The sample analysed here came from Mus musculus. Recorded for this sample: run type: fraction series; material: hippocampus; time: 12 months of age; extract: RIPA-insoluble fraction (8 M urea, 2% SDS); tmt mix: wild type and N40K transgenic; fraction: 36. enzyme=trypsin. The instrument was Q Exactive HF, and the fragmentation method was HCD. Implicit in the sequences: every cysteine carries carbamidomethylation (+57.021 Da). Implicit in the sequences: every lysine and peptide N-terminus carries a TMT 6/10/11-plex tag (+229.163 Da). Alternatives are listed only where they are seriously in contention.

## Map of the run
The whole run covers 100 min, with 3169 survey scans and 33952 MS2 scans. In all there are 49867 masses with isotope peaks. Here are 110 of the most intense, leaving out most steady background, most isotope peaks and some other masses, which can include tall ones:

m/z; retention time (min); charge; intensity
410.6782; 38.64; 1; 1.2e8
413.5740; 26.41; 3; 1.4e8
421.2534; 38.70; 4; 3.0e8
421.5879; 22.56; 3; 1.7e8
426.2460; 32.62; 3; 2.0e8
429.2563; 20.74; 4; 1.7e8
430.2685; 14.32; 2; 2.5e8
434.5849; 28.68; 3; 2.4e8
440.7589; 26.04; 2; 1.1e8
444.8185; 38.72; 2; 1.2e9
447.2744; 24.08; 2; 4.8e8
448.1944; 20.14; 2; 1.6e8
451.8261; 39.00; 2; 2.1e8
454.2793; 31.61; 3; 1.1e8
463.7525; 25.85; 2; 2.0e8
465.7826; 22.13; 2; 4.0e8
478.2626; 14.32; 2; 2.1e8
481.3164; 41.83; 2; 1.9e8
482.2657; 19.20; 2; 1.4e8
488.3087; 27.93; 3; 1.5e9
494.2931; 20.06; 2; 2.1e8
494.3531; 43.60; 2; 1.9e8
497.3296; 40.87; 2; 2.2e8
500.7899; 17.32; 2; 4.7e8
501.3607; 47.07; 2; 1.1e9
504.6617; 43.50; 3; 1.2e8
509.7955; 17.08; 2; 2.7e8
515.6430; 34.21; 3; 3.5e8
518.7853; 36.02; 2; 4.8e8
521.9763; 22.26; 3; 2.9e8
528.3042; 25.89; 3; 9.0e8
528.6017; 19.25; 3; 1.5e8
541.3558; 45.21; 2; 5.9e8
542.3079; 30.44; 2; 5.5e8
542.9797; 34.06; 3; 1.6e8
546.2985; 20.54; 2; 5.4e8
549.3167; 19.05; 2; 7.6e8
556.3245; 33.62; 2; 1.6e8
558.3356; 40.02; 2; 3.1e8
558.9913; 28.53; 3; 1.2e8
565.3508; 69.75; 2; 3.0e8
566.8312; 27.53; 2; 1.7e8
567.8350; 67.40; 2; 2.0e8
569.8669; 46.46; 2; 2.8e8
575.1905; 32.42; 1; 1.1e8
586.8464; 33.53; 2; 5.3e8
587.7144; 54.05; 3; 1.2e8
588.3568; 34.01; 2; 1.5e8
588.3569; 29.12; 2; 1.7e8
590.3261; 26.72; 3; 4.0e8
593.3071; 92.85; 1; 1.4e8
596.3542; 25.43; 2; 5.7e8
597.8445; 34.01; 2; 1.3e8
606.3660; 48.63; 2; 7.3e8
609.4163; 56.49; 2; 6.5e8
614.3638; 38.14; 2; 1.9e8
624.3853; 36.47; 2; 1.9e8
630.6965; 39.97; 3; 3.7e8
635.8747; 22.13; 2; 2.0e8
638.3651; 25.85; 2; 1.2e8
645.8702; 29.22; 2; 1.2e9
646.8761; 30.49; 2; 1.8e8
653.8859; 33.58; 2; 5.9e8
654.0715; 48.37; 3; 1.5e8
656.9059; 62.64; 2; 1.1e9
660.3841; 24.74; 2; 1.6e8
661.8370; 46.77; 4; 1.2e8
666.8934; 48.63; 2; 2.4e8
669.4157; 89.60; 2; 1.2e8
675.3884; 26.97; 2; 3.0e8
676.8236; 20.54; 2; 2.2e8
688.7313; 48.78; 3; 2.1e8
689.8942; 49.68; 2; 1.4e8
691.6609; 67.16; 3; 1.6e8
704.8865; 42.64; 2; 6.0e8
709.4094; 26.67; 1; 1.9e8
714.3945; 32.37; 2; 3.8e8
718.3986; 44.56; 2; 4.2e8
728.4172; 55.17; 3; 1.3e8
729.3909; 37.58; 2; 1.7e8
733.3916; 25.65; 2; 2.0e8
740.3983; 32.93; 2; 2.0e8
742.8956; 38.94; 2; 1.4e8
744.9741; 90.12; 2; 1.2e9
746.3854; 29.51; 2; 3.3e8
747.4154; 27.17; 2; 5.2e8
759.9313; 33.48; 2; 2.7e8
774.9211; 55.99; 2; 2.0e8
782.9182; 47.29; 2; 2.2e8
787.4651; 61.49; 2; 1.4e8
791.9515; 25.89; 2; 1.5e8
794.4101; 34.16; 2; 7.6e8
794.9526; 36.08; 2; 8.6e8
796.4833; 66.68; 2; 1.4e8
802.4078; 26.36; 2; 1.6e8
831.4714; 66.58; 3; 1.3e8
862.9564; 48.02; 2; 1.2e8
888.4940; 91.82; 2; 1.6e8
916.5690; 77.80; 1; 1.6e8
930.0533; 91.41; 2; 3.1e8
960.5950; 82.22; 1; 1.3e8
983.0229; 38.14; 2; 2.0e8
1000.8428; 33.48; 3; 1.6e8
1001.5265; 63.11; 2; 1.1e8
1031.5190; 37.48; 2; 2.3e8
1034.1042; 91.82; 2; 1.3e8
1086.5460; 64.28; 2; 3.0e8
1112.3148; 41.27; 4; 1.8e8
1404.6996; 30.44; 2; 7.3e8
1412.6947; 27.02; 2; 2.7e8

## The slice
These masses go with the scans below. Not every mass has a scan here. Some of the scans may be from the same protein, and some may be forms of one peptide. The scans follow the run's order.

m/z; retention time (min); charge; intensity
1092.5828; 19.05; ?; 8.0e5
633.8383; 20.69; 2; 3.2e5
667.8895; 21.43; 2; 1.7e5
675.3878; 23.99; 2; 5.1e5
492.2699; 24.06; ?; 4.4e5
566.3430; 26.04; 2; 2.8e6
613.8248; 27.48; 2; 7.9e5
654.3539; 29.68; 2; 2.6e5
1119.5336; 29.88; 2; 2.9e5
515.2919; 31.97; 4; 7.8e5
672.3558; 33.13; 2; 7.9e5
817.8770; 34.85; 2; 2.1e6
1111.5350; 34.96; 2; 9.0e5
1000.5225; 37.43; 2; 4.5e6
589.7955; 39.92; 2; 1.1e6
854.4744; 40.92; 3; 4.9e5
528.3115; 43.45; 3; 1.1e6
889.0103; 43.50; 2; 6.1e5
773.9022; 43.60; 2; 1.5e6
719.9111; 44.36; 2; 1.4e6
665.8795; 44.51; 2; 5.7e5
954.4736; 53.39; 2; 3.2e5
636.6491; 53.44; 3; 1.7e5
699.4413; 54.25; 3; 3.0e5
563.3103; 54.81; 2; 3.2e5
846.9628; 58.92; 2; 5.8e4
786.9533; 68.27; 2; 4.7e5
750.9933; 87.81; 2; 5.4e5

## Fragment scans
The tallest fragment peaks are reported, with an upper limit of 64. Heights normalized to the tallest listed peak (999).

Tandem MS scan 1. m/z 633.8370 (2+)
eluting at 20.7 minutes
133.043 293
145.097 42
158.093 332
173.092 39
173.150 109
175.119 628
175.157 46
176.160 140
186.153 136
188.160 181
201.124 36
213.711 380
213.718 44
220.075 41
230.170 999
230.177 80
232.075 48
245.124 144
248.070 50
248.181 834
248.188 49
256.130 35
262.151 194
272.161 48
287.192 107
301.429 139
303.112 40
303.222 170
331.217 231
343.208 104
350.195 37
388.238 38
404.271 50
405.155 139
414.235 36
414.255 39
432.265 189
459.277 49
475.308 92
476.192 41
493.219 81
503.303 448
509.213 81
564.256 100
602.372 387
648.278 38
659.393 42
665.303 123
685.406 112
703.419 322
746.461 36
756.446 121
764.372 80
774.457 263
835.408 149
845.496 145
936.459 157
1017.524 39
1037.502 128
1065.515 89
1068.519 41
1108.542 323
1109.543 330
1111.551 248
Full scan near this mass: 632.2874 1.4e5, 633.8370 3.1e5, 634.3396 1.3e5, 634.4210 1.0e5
Peptide: TTAVTAACSR, probability 0.99
Annotation:
230.17 cleaved tag
175.12 y_1
503.30 b_3
602.37 b_4
158.09 y_1-NH3
703.42 b_5
133.04 Imm-C(cam)
774.46 b_6
331.22 b_1
262.15 y_2
432.27 b_2
303.22 a_1
936.46 y_9
835.41 y_8
845.50 b_7
245.12 y_2-NH3
405.16 y_3-NH3
665.30 y_6
756.45 b_6-H2O
685.41 b_5-H2O
564.26 y_5
475.31 a_3
493.22 y_4
764.37 y_7
248.07 internal CS
404.27 a_2
272.16 internal TAV
232.08 internal AC
145.10 internal TA-CO
476.19 y_4-NH3
220.08 internal CS-CO
303.11 internal AAC
173.09 internal TA
414.26 b_2-H2O
648.28 y_6-NH3
201.12 internal VT
746.46 a_6

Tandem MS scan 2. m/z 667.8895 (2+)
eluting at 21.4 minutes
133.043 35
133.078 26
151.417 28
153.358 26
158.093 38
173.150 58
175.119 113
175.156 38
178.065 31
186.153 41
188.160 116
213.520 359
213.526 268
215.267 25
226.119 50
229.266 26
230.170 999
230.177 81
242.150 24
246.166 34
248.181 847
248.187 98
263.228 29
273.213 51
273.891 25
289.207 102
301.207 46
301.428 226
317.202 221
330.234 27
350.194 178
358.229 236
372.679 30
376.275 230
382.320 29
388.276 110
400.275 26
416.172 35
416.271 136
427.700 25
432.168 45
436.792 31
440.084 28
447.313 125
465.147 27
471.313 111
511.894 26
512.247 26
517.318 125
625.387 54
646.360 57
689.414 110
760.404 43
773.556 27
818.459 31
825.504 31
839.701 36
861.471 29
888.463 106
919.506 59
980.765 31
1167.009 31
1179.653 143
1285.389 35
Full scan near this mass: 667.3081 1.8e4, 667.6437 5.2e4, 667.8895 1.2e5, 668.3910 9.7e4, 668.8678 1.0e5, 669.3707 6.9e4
Peptide: SVTENQAK, probability 0.99
Annotation:
230.17 cleaved tag
376.28 y_1
317.20 b_1
416.27 b_2
517.32 b_3
447.31 y_2
689.41 y_4
388.28 a_2
888.46 b_6
289.21 a_1
919.51 y_6
646.36 b_4
760.40 b_5
818.46 y_5

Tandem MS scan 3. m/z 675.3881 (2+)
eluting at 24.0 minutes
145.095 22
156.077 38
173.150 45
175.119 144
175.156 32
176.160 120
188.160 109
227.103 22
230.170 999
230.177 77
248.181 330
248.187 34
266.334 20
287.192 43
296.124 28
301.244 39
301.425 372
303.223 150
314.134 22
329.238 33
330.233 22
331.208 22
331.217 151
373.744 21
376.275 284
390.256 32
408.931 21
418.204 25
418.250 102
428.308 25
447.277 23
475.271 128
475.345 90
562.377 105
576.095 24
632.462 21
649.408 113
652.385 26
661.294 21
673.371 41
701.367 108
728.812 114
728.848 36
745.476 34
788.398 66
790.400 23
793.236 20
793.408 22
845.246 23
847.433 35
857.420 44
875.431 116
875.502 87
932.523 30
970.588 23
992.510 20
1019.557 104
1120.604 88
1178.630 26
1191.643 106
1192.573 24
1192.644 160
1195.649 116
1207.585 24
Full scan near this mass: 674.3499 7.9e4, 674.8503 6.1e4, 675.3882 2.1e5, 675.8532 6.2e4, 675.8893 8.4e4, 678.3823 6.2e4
Peptide: TSGPESSVK, probability 0.99
Annotation:
230.17 cleaved tag
376.28 y_1
331.22 b_1
303.22 a_1
475.27 b_3
875.43 b_7
649.41 y_4
701.37 b_5
562.38 y_3
1019.56 y_8
418.25 b_2
475.35 y_2
875.50 y_6
788.40 b_6
857.42 b_7-H2O
673.37 a_5
847.43 a_7
390.26 a_2
932.52 y_7
296.12 internal PES-H2O
447.28 a_3
314.13 internal PES

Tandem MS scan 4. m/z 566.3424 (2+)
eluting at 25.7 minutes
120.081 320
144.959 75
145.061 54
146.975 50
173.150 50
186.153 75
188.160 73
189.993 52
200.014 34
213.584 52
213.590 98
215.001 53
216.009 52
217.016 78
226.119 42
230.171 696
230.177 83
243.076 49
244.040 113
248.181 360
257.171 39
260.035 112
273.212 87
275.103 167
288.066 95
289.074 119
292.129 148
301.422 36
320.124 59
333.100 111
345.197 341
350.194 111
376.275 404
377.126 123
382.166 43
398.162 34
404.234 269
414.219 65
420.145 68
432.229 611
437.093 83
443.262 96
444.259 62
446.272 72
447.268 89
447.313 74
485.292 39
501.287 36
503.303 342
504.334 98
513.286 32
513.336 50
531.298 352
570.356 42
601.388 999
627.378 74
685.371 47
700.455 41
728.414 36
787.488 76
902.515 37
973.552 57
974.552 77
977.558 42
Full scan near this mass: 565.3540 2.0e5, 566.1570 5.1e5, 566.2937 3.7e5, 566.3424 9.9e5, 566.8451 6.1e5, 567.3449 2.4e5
Peptide: DSVPGAK, probability 0.99
Annotation:
601.39 y_4
230.17 cleaved tag
432.23 b_2
376.28 y_1
531.30 b_3
503.30 a_3
345.20 b_1
404.23 a_2
504.33 y_3
787.49 y_6
447.31 y_2
414.22 b_2-H2O
685.37 b_5
226.12 internal PGA
700.46 y_5
513.29 b_3-H2O

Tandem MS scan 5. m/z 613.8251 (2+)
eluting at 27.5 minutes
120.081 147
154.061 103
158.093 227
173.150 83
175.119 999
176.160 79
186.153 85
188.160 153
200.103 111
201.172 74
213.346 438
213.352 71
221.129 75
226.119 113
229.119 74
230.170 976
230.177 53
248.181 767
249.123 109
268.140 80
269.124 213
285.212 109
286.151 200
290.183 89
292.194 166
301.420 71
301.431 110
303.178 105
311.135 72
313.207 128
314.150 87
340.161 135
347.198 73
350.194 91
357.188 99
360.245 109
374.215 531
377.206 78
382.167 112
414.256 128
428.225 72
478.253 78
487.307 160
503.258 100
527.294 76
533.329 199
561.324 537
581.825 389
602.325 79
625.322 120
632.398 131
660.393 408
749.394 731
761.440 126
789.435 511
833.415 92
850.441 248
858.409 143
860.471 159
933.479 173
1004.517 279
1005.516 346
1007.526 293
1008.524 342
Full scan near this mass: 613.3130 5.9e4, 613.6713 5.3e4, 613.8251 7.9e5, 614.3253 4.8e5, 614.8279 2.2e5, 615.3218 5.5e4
Peptide: M(ox)TFVEAQR, probability 0.99
Annotation:
175.12 y_1
230.17 cleaved tag
749.39 y_6
561.32 b_3-CH4SO
374.22 y_3
789.44 b_5-CH4SO
660.39 b_4-CH4SO
581.83 precursor-CH4SO 2+
850.44 y_7
158.09 y_1-NH3
286.15 y_2-NH3
860.47 b_6-CH4SO
120.08 Imm-F
414.26 b_2-CH4SO
625.32 b_3
303.18 y_2
503.26 y_4
357.19 y_3-NH3
833.42 y_7-NH3
602.33 y_5
377.21 b_1
478.25 b_2

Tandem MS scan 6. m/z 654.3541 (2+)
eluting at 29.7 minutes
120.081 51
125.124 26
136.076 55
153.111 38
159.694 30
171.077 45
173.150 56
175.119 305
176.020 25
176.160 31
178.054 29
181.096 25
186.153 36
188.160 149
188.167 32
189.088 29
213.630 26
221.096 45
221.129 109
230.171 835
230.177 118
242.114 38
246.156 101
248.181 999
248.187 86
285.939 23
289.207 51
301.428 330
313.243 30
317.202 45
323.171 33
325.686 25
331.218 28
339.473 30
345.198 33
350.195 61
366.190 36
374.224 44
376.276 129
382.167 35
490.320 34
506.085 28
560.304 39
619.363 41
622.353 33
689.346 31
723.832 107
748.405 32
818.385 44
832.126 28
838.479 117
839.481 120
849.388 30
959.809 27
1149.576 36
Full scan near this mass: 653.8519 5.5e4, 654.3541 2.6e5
Peptide: SGWEENK, probability 0.90
Annotation:
230.17 cleaved tag
376.28 y_1
289.21 a_1
317.20 b_1
818.39 b_5
374.22 b_2
619.36 y_3
560.30 b_3
366.19 y_4-NH3 2+
490.32 y_2
748.41 y_4
689.35 b_4

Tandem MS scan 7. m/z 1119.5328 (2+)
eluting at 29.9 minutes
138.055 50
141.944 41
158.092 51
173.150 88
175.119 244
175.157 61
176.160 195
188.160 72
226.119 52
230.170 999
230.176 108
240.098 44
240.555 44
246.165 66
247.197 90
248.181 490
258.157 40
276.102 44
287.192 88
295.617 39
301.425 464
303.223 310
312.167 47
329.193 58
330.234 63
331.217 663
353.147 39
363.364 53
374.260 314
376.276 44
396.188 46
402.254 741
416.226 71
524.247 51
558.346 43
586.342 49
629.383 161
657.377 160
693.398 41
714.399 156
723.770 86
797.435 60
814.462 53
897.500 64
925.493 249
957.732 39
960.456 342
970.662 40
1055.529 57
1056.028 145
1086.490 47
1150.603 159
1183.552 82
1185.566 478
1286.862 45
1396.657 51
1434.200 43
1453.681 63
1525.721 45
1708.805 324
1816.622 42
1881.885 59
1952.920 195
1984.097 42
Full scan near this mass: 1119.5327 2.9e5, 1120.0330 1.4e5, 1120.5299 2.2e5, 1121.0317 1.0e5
Peptide: TAPSAGM(ox)QPQPSLCSSAM(ox)R, probability 0.90
Annotation:
230.17 cleaved tag
402.25 b_2
331.22 b_1
1185.57 y_11-CH4SO
960.46 y_9-CH4SO
374.26 a_2
303.22 a_1
925.49 b_8-CH4SO
175.12 y_1
629.38 a_5
657.38 b_5
1150.60 b_10-CH4SO
714.40 b_6
416.23 y_4-CH4SO
797.44 b_7-CH4SO
329.19 y_3-CH4SO
158.09 y_1-NH3
586.34 b_4
276.10 internal AGM(ox)
558.35 a_4
258.16 y_2-CH4SO

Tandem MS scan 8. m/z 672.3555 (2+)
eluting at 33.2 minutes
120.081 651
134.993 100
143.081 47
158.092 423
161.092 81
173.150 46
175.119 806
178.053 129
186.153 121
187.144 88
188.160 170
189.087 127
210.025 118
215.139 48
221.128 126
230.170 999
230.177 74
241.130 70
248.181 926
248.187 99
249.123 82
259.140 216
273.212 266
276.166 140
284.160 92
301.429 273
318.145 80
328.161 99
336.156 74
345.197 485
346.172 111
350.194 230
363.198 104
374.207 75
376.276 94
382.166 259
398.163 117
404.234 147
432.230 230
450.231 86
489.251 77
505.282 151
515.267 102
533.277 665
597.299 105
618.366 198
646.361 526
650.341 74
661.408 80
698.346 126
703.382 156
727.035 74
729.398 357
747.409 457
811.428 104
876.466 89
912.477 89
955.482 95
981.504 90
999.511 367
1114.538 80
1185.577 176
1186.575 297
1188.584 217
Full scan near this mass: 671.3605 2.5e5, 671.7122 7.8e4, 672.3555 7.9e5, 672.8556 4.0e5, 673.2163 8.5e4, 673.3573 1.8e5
Peptide: DSTITFSSTR, probability 0.99
Annotation:
230.17 cleaved tag
175.12 y_1
533.28 b_3
120.08 Imm-F
646.36 b_4
345.20 b_1
747.41 b_5
158.09 y_1-NH3
999.51 y_9
729.40 b_5-H2O
432.23 b_2
259.14 y_2-NH3
618.37 a_4
505.28 a_3
404.23 a_2
276.17 y_2
189.09 internal ST
698.35 y_6
221.13 internal TF-CO
346.17 y_3-NH3
597.30 y_5
363.20 y_3
811.43 y_7
515.27 b_3-H2O
981.50 b_7
912.48 y_8
876.47 b_6-H2O
187.14 internal TI-CO
450.23 y_4
249.12 internal TF
161.09 internal ST-CO
318.15 internal TFS-H2O
336.16 internal TFS
215.14 internal TI

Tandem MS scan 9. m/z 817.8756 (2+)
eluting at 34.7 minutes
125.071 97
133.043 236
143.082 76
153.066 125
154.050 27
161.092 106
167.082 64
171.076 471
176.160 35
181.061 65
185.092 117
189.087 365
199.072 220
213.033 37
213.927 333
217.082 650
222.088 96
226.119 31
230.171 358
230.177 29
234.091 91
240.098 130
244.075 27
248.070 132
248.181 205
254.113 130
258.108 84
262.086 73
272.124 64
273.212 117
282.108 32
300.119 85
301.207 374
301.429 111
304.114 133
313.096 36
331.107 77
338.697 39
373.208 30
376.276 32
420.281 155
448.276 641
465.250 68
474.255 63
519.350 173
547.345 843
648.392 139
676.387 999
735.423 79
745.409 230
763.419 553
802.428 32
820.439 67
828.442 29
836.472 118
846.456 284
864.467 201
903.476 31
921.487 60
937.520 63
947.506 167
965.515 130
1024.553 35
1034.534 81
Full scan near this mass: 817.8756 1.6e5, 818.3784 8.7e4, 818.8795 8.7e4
Peptide: AFVESTTSCTSES, probability 0.99
Annotation:
676.39 b_4
547.35 b_3
217.08 y_2-H2O
448.28 b_2
763.42 b_5
171.08 internal ST-H2O
301.21 b_1
189.09 internal ST
230.17 cleaved tag
846.46 b_6-H2O
133.04 Imm-C(cam)
745.41 b_5-H2O
864.47 b_6
519.35 a_3
947.51 b_7-H2O
420.28 a_2
648.39 a_4
304.11 y_3-H2O
248.07 internal SC
965.52 b_7
836.47 a_6
273.21 a_1
161.09 internal ST-CO
234.09 internal CT-CO
1034.53 b_8-H2O
735.42 a_5
262.09 internal CT
937.52 a_7
244.08 internal CT-H2O

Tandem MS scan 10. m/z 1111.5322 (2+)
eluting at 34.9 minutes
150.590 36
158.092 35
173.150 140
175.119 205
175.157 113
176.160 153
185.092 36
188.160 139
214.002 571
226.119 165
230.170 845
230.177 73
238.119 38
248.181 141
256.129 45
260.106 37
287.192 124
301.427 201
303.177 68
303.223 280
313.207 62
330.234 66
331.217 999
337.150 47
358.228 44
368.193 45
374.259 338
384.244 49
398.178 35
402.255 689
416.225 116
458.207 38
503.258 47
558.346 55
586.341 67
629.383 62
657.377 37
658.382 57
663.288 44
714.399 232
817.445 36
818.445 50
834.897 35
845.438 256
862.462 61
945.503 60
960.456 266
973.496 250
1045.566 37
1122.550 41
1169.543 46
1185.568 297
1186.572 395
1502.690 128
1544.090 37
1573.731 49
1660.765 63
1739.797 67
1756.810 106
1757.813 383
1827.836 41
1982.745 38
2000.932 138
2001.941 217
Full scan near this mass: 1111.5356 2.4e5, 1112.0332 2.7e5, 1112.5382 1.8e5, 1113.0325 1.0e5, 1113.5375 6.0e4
Relative to scan 7, this peptide measures about 16.00 Da lighter. Shared peaks include that scan's b_1, b_2, b_4, b_5, b_6 and y_1.
Peptide: TAPSAGMQPQPSLCSSAM(ox)R, probability 0.90
Annotation:
331.22 b_1
230.17 cleaved tag
402.26 b_2
1186.57 y_11-CH4SO isotope
374.26 a_2
1185.57 y_11-CH4SO
303.22 a_1
960.46 y_9-CH4SO
845.44 b_7
973.50 b_8
714.40 b_6
175.12 y_1
416.23 y_4-CH4SO
1756.81 y_17-CH4SO
586.34 b_4
629.38 a_5
945.50 a_8
558.35 a_4
384.24 b_2-H2O
503.26 y_5-CH4SO
256.13 internal APS
663.29 y_6-CH4SO
1827.84 y_18-CH4SO
458.21 internal PSLC
238.12 internal APS-H2O
260.11 internal AGM
657.38 b_5
817.45 a_7
158.09 y_1-NH3

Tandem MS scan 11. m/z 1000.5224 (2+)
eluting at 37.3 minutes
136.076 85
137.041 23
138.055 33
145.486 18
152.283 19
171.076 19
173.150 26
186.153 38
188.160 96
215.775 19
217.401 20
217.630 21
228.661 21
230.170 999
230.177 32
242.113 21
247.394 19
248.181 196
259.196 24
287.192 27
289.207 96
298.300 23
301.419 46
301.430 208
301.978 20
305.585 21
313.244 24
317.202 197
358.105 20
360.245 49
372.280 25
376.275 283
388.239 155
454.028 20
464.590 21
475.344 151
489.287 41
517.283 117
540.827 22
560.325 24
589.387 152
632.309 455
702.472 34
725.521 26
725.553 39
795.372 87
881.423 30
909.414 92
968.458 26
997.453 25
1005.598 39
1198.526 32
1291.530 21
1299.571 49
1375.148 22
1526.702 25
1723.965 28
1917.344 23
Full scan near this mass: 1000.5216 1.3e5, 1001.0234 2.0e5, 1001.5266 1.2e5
Peptide: SAEDYNSSNTLNVK, probability 0.99
Annotation:
230.17 cleaved tag
632.31 b_4
376.28 y_1
317.20 b_1
388.24 b_2
589.39 y_3
475.34 y_2
517.28 b_3
289.21 a_1
909.41 b_6
795.37 b_5
136.08 Imm-Y
360.25 a_2
489.29 a_3
702.47 y_4
881.42 a_6

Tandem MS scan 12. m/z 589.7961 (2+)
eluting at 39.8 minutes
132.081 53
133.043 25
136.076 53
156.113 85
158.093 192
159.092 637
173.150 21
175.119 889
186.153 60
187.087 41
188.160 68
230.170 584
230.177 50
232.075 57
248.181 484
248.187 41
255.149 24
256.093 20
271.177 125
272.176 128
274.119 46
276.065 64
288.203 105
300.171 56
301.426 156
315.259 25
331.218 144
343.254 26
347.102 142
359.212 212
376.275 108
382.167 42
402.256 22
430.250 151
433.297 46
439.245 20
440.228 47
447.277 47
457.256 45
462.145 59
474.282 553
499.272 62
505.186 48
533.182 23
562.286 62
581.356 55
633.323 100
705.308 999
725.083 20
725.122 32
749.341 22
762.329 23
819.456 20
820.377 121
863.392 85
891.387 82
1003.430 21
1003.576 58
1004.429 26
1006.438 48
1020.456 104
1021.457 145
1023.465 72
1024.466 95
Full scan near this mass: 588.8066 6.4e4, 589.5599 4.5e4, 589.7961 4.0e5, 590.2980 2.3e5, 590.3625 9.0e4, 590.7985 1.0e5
Peptide: EACDWLR, probability 0.99
Annotation:
705.31 b_4
175.12 y_1
159.09 Imm-W
230.17 cleaved tag
474.28 y_3
359.21 b_1
158.09 y_1-NH3
430.25 b_2
331.22 a_1
347.10 internal ACD
272.18 internal WL-CO
271.18 y_2-NH3
820.38 y_6
288.20 y_2
863.39 a_5
891.39 b_5
276.07 internal CD
562.29 a_3
462.15 internal CDW
232.08 internal AC
300.17 internal WL
457.26 y_3-NH3
133.04 Imm-C(cam)
533.18 internal ACDW
402.26 a_2
749.34 y_5

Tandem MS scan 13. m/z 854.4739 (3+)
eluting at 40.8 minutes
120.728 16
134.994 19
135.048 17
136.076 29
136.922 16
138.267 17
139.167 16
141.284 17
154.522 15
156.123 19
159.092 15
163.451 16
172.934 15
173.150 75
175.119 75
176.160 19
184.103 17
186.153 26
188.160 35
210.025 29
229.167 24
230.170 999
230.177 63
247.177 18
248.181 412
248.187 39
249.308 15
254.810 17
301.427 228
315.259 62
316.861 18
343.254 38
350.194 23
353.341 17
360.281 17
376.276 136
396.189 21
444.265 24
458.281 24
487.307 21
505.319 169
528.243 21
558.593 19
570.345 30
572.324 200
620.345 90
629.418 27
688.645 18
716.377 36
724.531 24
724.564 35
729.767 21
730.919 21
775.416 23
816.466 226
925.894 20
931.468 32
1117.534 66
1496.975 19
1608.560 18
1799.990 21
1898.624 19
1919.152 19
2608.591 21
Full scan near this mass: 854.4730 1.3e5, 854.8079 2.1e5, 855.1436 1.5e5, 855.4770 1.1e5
Peptide: IN(deam)NGSSQADGTLKPVDEK, probability 0.75; INN(deam)GSSQADGTLKPVDEK, probability 0.25
Annotation (first sequence):
230.17 cleaved tag
816.47 y_5
572.32 b_3
505.32 y_2
376.28 y_1
620.35 y_3
1117.53 b_9
315.26 a_1
343.25 b_1
716.38 b_5
931.47 b_7
629.42 internal GTLK
458.28 b_2
487.31 y_2-H2O

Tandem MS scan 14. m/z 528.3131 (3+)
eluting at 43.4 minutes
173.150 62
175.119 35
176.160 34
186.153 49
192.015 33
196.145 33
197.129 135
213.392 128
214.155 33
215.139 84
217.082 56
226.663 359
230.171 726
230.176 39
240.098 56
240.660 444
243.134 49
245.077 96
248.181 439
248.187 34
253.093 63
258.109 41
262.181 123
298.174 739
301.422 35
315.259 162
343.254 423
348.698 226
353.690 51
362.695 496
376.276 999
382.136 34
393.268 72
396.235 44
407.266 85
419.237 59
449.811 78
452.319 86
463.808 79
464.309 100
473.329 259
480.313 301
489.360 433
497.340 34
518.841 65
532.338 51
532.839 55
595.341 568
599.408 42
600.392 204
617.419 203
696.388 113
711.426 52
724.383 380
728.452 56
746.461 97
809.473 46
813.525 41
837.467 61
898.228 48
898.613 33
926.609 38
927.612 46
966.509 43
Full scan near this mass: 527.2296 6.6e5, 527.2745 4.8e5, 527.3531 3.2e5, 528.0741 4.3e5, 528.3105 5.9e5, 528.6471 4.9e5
Peptide: LHDELEQIK, probability 0.99
Annotation:
376.28 y_1
298.17 b_3 2+
230.17 cleaved tag
595.34 b_3
362.70 b_4 2+
240.66 b_2 2+
489.36 y_2
343.25 b_1
724.38 b_4
480.31 b_2
600.39 y_3-NH3
617.42 y_3
315.26 a_1
696.39 a_4
746.46 y_4
245.08 internal DE
452.32 a_2
215.14 internal EL-CO
253.09 internal HD
837.47 b_5
419.24 b_5 2+
217.08 internal DE-CO
728.45 y_4-H2O
240.10 internal EQ-H2O
353.69 b_4-H2O 2+
243.13 internal EL
809.47 a_5
966.51 b_6
599.41 y_3-H2O
258.11 internal EQ
382.14 internal HDE

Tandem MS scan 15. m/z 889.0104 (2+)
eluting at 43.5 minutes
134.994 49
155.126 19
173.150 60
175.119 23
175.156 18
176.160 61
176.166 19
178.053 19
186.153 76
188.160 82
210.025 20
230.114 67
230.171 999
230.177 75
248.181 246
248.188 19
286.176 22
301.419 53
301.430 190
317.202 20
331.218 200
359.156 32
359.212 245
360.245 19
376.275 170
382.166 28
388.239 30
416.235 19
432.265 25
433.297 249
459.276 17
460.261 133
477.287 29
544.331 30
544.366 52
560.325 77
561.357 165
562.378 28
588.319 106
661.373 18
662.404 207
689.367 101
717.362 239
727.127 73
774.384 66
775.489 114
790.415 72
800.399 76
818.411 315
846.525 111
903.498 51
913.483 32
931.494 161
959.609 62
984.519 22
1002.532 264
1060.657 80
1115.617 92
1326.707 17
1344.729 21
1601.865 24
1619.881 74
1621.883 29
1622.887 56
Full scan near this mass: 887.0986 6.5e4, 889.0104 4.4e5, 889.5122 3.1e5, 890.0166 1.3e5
Peptide: ETQETLALTQGK, probability 0.99
Annotation:
230.17 cleaved tag
818.41 b_5
1002.53 b_7
433.30 y_2
359.21 b_1
717.36 b_4
662.40 y_4
331.22 a_1
376.28 y_1
561.36 y_3
931.49 b_6
460.26 b_2
775.49 y_5
846.53 y_6
588.32 b_3
689.37 a_4
1115.62 b_8
1060.66 y_8
560.33 a_3
800.40 b_5-H2O
790.42 a_5
230.11 internal TQ
959.61 y_7
903.50 a_6
913.48 b_6-H2O
359.16 internal TQE
544.33 y_3-NH3
432.27 a_2
286.18 internal TLA
984.52 b_7-H2O
1344.73 b_10
1326.71 b_10-H2O

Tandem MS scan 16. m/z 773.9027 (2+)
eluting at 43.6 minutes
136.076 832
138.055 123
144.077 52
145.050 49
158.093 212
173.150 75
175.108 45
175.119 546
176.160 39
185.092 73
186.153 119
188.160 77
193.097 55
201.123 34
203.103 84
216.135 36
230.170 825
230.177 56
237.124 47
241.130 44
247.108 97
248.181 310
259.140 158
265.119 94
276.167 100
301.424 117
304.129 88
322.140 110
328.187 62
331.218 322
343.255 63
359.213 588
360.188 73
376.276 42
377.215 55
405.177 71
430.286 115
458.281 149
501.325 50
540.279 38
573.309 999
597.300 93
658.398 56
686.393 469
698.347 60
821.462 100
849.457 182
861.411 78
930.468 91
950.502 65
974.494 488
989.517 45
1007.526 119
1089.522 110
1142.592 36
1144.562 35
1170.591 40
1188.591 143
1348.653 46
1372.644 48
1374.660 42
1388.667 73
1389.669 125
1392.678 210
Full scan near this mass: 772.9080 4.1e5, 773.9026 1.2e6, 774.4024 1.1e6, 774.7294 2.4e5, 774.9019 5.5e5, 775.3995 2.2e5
Peptide: EVDLYTGYTTR, probability 0.99
Annotation:
573.31 b_3
136.08 Imm-Y
230.17 cleaved tag
359.21 b_1
175.12 y_1
974.49 y_8
686.39 b_4
331.22 a_1
158.09 y_1-NH3
849.46 b_5
259.14 y_2-NH3
458.28 b_2
1188.59 y_10
1007.53 b_7
430.29 a_2
1089.52 y_9
322.14 internal YTG
276.17 y_2
821.46 a_5
247.11 internal YT-H2O
265.12 internal YT
597.30 y_5
304.13 internal YTG-H2O
203.10 internal TT
861.41 y_7
185.09 internal TT-H2O
360.19 y_3-NH3
950.50 b_6
328.19 internal VDL
698.35 y_6
658.40 a_4
377.22 y_3
237.12 internal YT-CO
989.52 b_7-H2O
175.11 internal TT-CO
1170.59 b_8
540.28 y_4
1142.59 a_8

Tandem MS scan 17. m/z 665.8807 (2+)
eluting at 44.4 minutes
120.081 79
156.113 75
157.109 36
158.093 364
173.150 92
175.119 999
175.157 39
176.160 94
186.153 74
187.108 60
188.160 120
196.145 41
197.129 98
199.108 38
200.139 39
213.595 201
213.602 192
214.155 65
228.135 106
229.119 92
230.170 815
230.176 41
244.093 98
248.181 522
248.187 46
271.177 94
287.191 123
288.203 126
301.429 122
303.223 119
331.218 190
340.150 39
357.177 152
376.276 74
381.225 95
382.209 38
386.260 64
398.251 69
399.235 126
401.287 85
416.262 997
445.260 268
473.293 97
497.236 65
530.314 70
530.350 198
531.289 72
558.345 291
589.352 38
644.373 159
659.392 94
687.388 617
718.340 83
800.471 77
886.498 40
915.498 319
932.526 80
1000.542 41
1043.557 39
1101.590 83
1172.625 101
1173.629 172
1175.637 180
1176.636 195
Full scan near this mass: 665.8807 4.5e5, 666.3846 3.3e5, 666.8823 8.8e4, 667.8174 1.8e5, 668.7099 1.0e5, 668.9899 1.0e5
Peptide: TNLEIDQLR, probability 0.99
Annotation:
175.12 y_1
416.26 y_3
230.17 cleaved tag
687.39 b_4
158.09 y_1-NH3
915.50 b_6
558.35 b_3
445.26 b_2
530.35 a_3
331.22 b_1
644.37 y_5
357.18 internal NLE
399.24 y_3-NH3
288.20 y_2
303.22 a_1
228.14 internal NL
244.09 internal DQ
271.18 y_2-NH3
659.39 a_4
229.12 internal ID
800.47 b_5
531.29 y_4
398.25 y_3-H2O
1000.54 y_8
886.50 y_7
1043.56 b_7
200.14 internal NL-CO
157.11 y_1-H2O

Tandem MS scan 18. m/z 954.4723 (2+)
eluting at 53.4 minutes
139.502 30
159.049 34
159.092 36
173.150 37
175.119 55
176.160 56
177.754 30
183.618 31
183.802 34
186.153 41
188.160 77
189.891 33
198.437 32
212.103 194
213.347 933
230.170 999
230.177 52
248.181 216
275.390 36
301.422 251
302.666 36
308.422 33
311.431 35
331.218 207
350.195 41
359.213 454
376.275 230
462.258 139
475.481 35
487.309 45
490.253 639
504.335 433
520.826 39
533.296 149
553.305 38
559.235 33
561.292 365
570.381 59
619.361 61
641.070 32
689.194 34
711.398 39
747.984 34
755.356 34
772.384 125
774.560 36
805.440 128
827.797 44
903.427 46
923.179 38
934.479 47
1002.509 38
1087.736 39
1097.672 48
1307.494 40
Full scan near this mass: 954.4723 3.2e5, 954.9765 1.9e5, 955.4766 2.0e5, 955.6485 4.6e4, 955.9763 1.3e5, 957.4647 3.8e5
Peptide: EMAPNMAEWDQK, probability 0.99
Annotation:
230.17 cleaved tag
490.25 b_2
359.21 b_1
504.34 y_2
561.29 b_3
376.28 y_1
331.22 a_1
212.10 internal PN
533.30 a_3
462.26 a_2
805.44 y_4
772.38 b_5
619.36 y_3
934.48 y_5
903.43 b_6
487.31 y_2-NH3
159.09 Imm-W
755.36 b_5-NH3

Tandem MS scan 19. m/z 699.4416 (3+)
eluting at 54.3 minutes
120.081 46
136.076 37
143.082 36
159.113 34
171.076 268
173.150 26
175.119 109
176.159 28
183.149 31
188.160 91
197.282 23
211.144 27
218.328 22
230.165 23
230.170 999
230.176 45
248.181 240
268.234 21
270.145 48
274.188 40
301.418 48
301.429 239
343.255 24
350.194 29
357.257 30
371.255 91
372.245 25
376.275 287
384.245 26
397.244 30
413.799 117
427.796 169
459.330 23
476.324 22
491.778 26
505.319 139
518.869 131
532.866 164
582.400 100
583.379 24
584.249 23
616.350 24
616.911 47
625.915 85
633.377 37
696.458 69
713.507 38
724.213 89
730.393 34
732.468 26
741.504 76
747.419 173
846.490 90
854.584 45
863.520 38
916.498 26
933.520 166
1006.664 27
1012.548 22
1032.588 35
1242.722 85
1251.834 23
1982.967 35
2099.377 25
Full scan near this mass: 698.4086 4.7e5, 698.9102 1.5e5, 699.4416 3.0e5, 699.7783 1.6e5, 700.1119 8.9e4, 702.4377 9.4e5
Peptide: PGKLPLVSVNQEK, probability 0.99
Annotation:
230.17 cleaved tag
376.28 y_1
747.42 y_4
427.80 b_4 2+
933.52 y_6
532.87 b_6 2+
505.32 y_2
582.40 b_7 2+
371.26 b_3 2+
846.49 y_5
1242.72 y_9
625.92 b_8 2+
741.50 b_3
616.91 b_8-H2O 2+
854.58 b_4
713.51 a_3
633.38 y_3
1032.59 y_7
730.39 y_4-NH3
397.24 internal PLVS
732.47 b_10 2+
916.50 y_6-NH3
384.25 b_2
616.35 y_3-NH3
476.32 b_5 2+

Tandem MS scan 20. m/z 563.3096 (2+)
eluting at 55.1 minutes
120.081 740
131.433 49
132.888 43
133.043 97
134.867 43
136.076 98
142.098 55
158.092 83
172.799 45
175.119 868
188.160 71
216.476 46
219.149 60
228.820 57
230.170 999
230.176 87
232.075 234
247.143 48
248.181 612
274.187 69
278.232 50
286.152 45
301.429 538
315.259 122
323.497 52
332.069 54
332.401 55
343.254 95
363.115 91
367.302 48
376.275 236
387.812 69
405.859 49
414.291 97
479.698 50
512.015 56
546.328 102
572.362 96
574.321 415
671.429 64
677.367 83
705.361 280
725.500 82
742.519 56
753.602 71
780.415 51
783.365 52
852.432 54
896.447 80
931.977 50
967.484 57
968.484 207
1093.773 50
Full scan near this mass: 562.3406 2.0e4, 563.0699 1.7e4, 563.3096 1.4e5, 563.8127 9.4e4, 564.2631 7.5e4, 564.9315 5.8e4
Peptide: IACMFVR, probability 0.98
Annotation:
230.17 cleaved tag
175.12 y_1
120.08 Imm-F
574.32 b_3
705.36 b_4
315.26 a_1
546.33 a_3
133.04 Imm-C(cam)
414.29 b_2
343.25 b_1
363.12 internal ACM
158.09 y_1-NH3
677.37 a_4
274.19 y_2
852.43 b_5
783.37 y_6

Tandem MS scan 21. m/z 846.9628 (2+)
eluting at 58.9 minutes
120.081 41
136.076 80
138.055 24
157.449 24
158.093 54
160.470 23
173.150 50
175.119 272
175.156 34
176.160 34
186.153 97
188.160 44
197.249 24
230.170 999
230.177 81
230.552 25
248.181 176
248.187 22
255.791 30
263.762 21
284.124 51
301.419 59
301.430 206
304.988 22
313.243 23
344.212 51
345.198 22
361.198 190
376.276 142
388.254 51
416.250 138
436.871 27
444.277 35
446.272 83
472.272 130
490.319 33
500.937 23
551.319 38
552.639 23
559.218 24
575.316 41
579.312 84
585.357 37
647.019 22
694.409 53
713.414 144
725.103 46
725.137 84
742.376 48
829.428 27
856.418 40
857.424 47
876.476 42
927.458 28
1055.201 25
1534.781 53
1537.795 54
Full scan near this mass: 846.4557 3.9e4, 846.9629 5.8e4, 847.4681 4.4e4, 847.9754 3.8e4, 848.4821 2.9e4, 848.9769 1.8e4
Peptide: NQLQYLEESAIR, probability 0.99
Annotation:
230.17 cleaved tag
175.12 y_1
713.41 b_4
472.27 b_2
446.27 y_4
136.08 Imm-Y
158.09 y_1-NH3
344.21 b_1
876.48 b_5
575.32 y_5
585.36 b_3
444.28 a_2
Likely interfering peptide: WYYNAAGFNK [z=2] - y_1 376.28, y_2 490.32, b_2 579.31, y_4 694.41, b_3 742.38, b_4 856.42, b_5 927.46

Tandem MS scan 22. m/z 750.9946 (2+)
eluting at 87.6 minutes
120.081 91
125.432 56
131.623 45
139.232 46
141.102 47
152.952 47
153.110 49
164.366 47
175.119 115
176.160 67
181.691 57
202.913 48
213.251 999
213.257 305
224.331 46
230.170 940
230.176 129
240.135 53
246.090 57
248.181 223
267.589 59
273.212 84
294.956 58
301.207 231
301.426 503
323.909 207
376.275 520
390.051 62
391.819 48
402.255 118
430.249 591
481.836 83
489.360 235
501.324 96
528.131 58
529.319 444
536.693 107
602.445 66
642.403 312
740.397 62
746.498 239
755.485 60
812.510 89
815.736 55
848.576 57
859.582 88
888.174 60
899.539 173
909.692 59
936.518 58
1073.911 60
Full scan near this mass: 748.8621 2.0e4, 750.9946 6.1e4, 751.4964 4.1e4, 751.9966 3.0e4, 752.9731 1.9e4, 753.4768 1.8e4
Peptide: AEVILGSIIK, probability 0.99
Annotation:
230.17 cleaved tag
430.25 b_2
376.28 y_1
529.32 b_3
642.40 b_4
746.50 y_5
489.36 y_2
301.21 b_1
899.54 b_7
402.26 a_2
501.32 a_3
812.51 b_6
859.58 y_6
273.21 a_1
602.45 y_3
755.49 b_5

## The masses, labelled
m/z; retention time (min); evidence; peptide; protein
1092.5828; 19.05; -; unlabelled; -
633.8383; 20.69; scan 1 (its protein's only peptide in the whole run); TTAVTAACSR; Pex6 (rests on one peptide)
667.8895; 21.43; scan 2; SVTENQAK; Pibf1
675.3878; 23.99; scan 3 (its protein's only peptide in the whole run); TSGPESSVK; Pogz (rests on one peptide)
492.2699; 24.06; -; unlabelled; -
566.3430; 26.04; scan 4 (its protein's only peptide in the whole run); DSVPGAK; Wdr91 (rests on one peptide)
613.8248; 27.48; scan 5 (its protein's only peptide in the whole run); M(ox)TFVEAQR; Hapln4 (rests on one peptide)
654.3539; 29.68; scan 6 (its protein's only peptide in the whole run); SGWEENK; Pcf11 (rests on one peptide)
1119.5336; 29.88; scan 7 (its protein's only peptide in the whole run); TAPSAGM(ox)QPQPSLCSSAM(ox)R; Camk2g (rests on one peptide)
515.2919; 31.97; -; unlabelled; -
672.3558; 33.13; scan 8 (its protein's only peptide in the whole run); DSTITFSSTR; Trak2 (rests on one peptide)
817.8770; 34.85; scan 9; AFVESTTSCTSES; Rgs17
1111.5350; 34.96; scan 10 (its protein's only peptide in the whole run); TAPSAGMQPQPSLCSSAM(ox)R; Camk2g (rests on one peptide)
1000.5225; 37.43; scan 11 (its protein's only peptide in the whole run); SAEDYNSSNTLNVK; Pak1 (rests on one peptide)
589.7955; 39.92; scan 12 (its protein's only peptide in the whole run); EACDWLR; Stard13 (or a close relative) (rests on one peptide)
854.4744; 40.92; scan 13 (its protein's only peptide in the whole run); IN(deam)NGSSQADGTLKPVDEK (site uncertain); Kcnma1 (rests on one peptide)
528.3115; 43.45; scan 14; LHDELEQIK; Pibf1
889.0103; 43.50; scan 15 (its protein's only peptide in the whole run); ETQETLALTQGK; Ppfia1 (rests on one peptide)
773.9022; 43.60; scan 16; EVDLYTGYTTR; Pde10a
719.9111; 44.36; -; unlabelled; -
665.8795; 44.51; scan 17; TNLEIDQLR; Pibf1
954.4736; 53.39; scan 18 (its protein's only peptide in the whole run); EMAPNMAEWDQK; Acad8 (rests on one peptide)
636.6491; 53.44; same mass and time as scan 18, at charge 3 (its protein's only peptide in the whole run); EMAPNMAEWDQK; Acad8 (rests on one peptide)
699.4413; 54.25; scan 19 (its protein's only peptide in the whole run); PGKLPLVSVNQEK; Kcnma1 (rests on one peptide)
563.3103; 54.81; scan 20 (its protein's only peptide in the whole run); IACMFVR; Abhd17b (rests on one peptide)
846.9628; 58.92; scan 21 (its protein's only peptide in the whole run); NQLQYLEESAIR; ODAD3 (rests on one peptide)
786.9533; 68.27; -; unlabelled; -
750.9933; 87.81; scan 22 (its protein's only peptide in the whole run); AEVILGSIIK; Kcnab1 (rests on one peptide)

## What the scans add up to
- Scans 2, 14 and 17: 3 peptides of Progesterone immunomodulatory binding factor 1 (Pibf1, E9Q6K3). These scans cover residues 377-385, 388-396 and 713-720 of its 756 residues.
- Scans 13 and 19: 2 peptides of Calcium-activated potassium channel subunit alpha-1 (Kcnma1, Q08460). These scans cover residues 131-148 and 954-966 of its 1209 residues.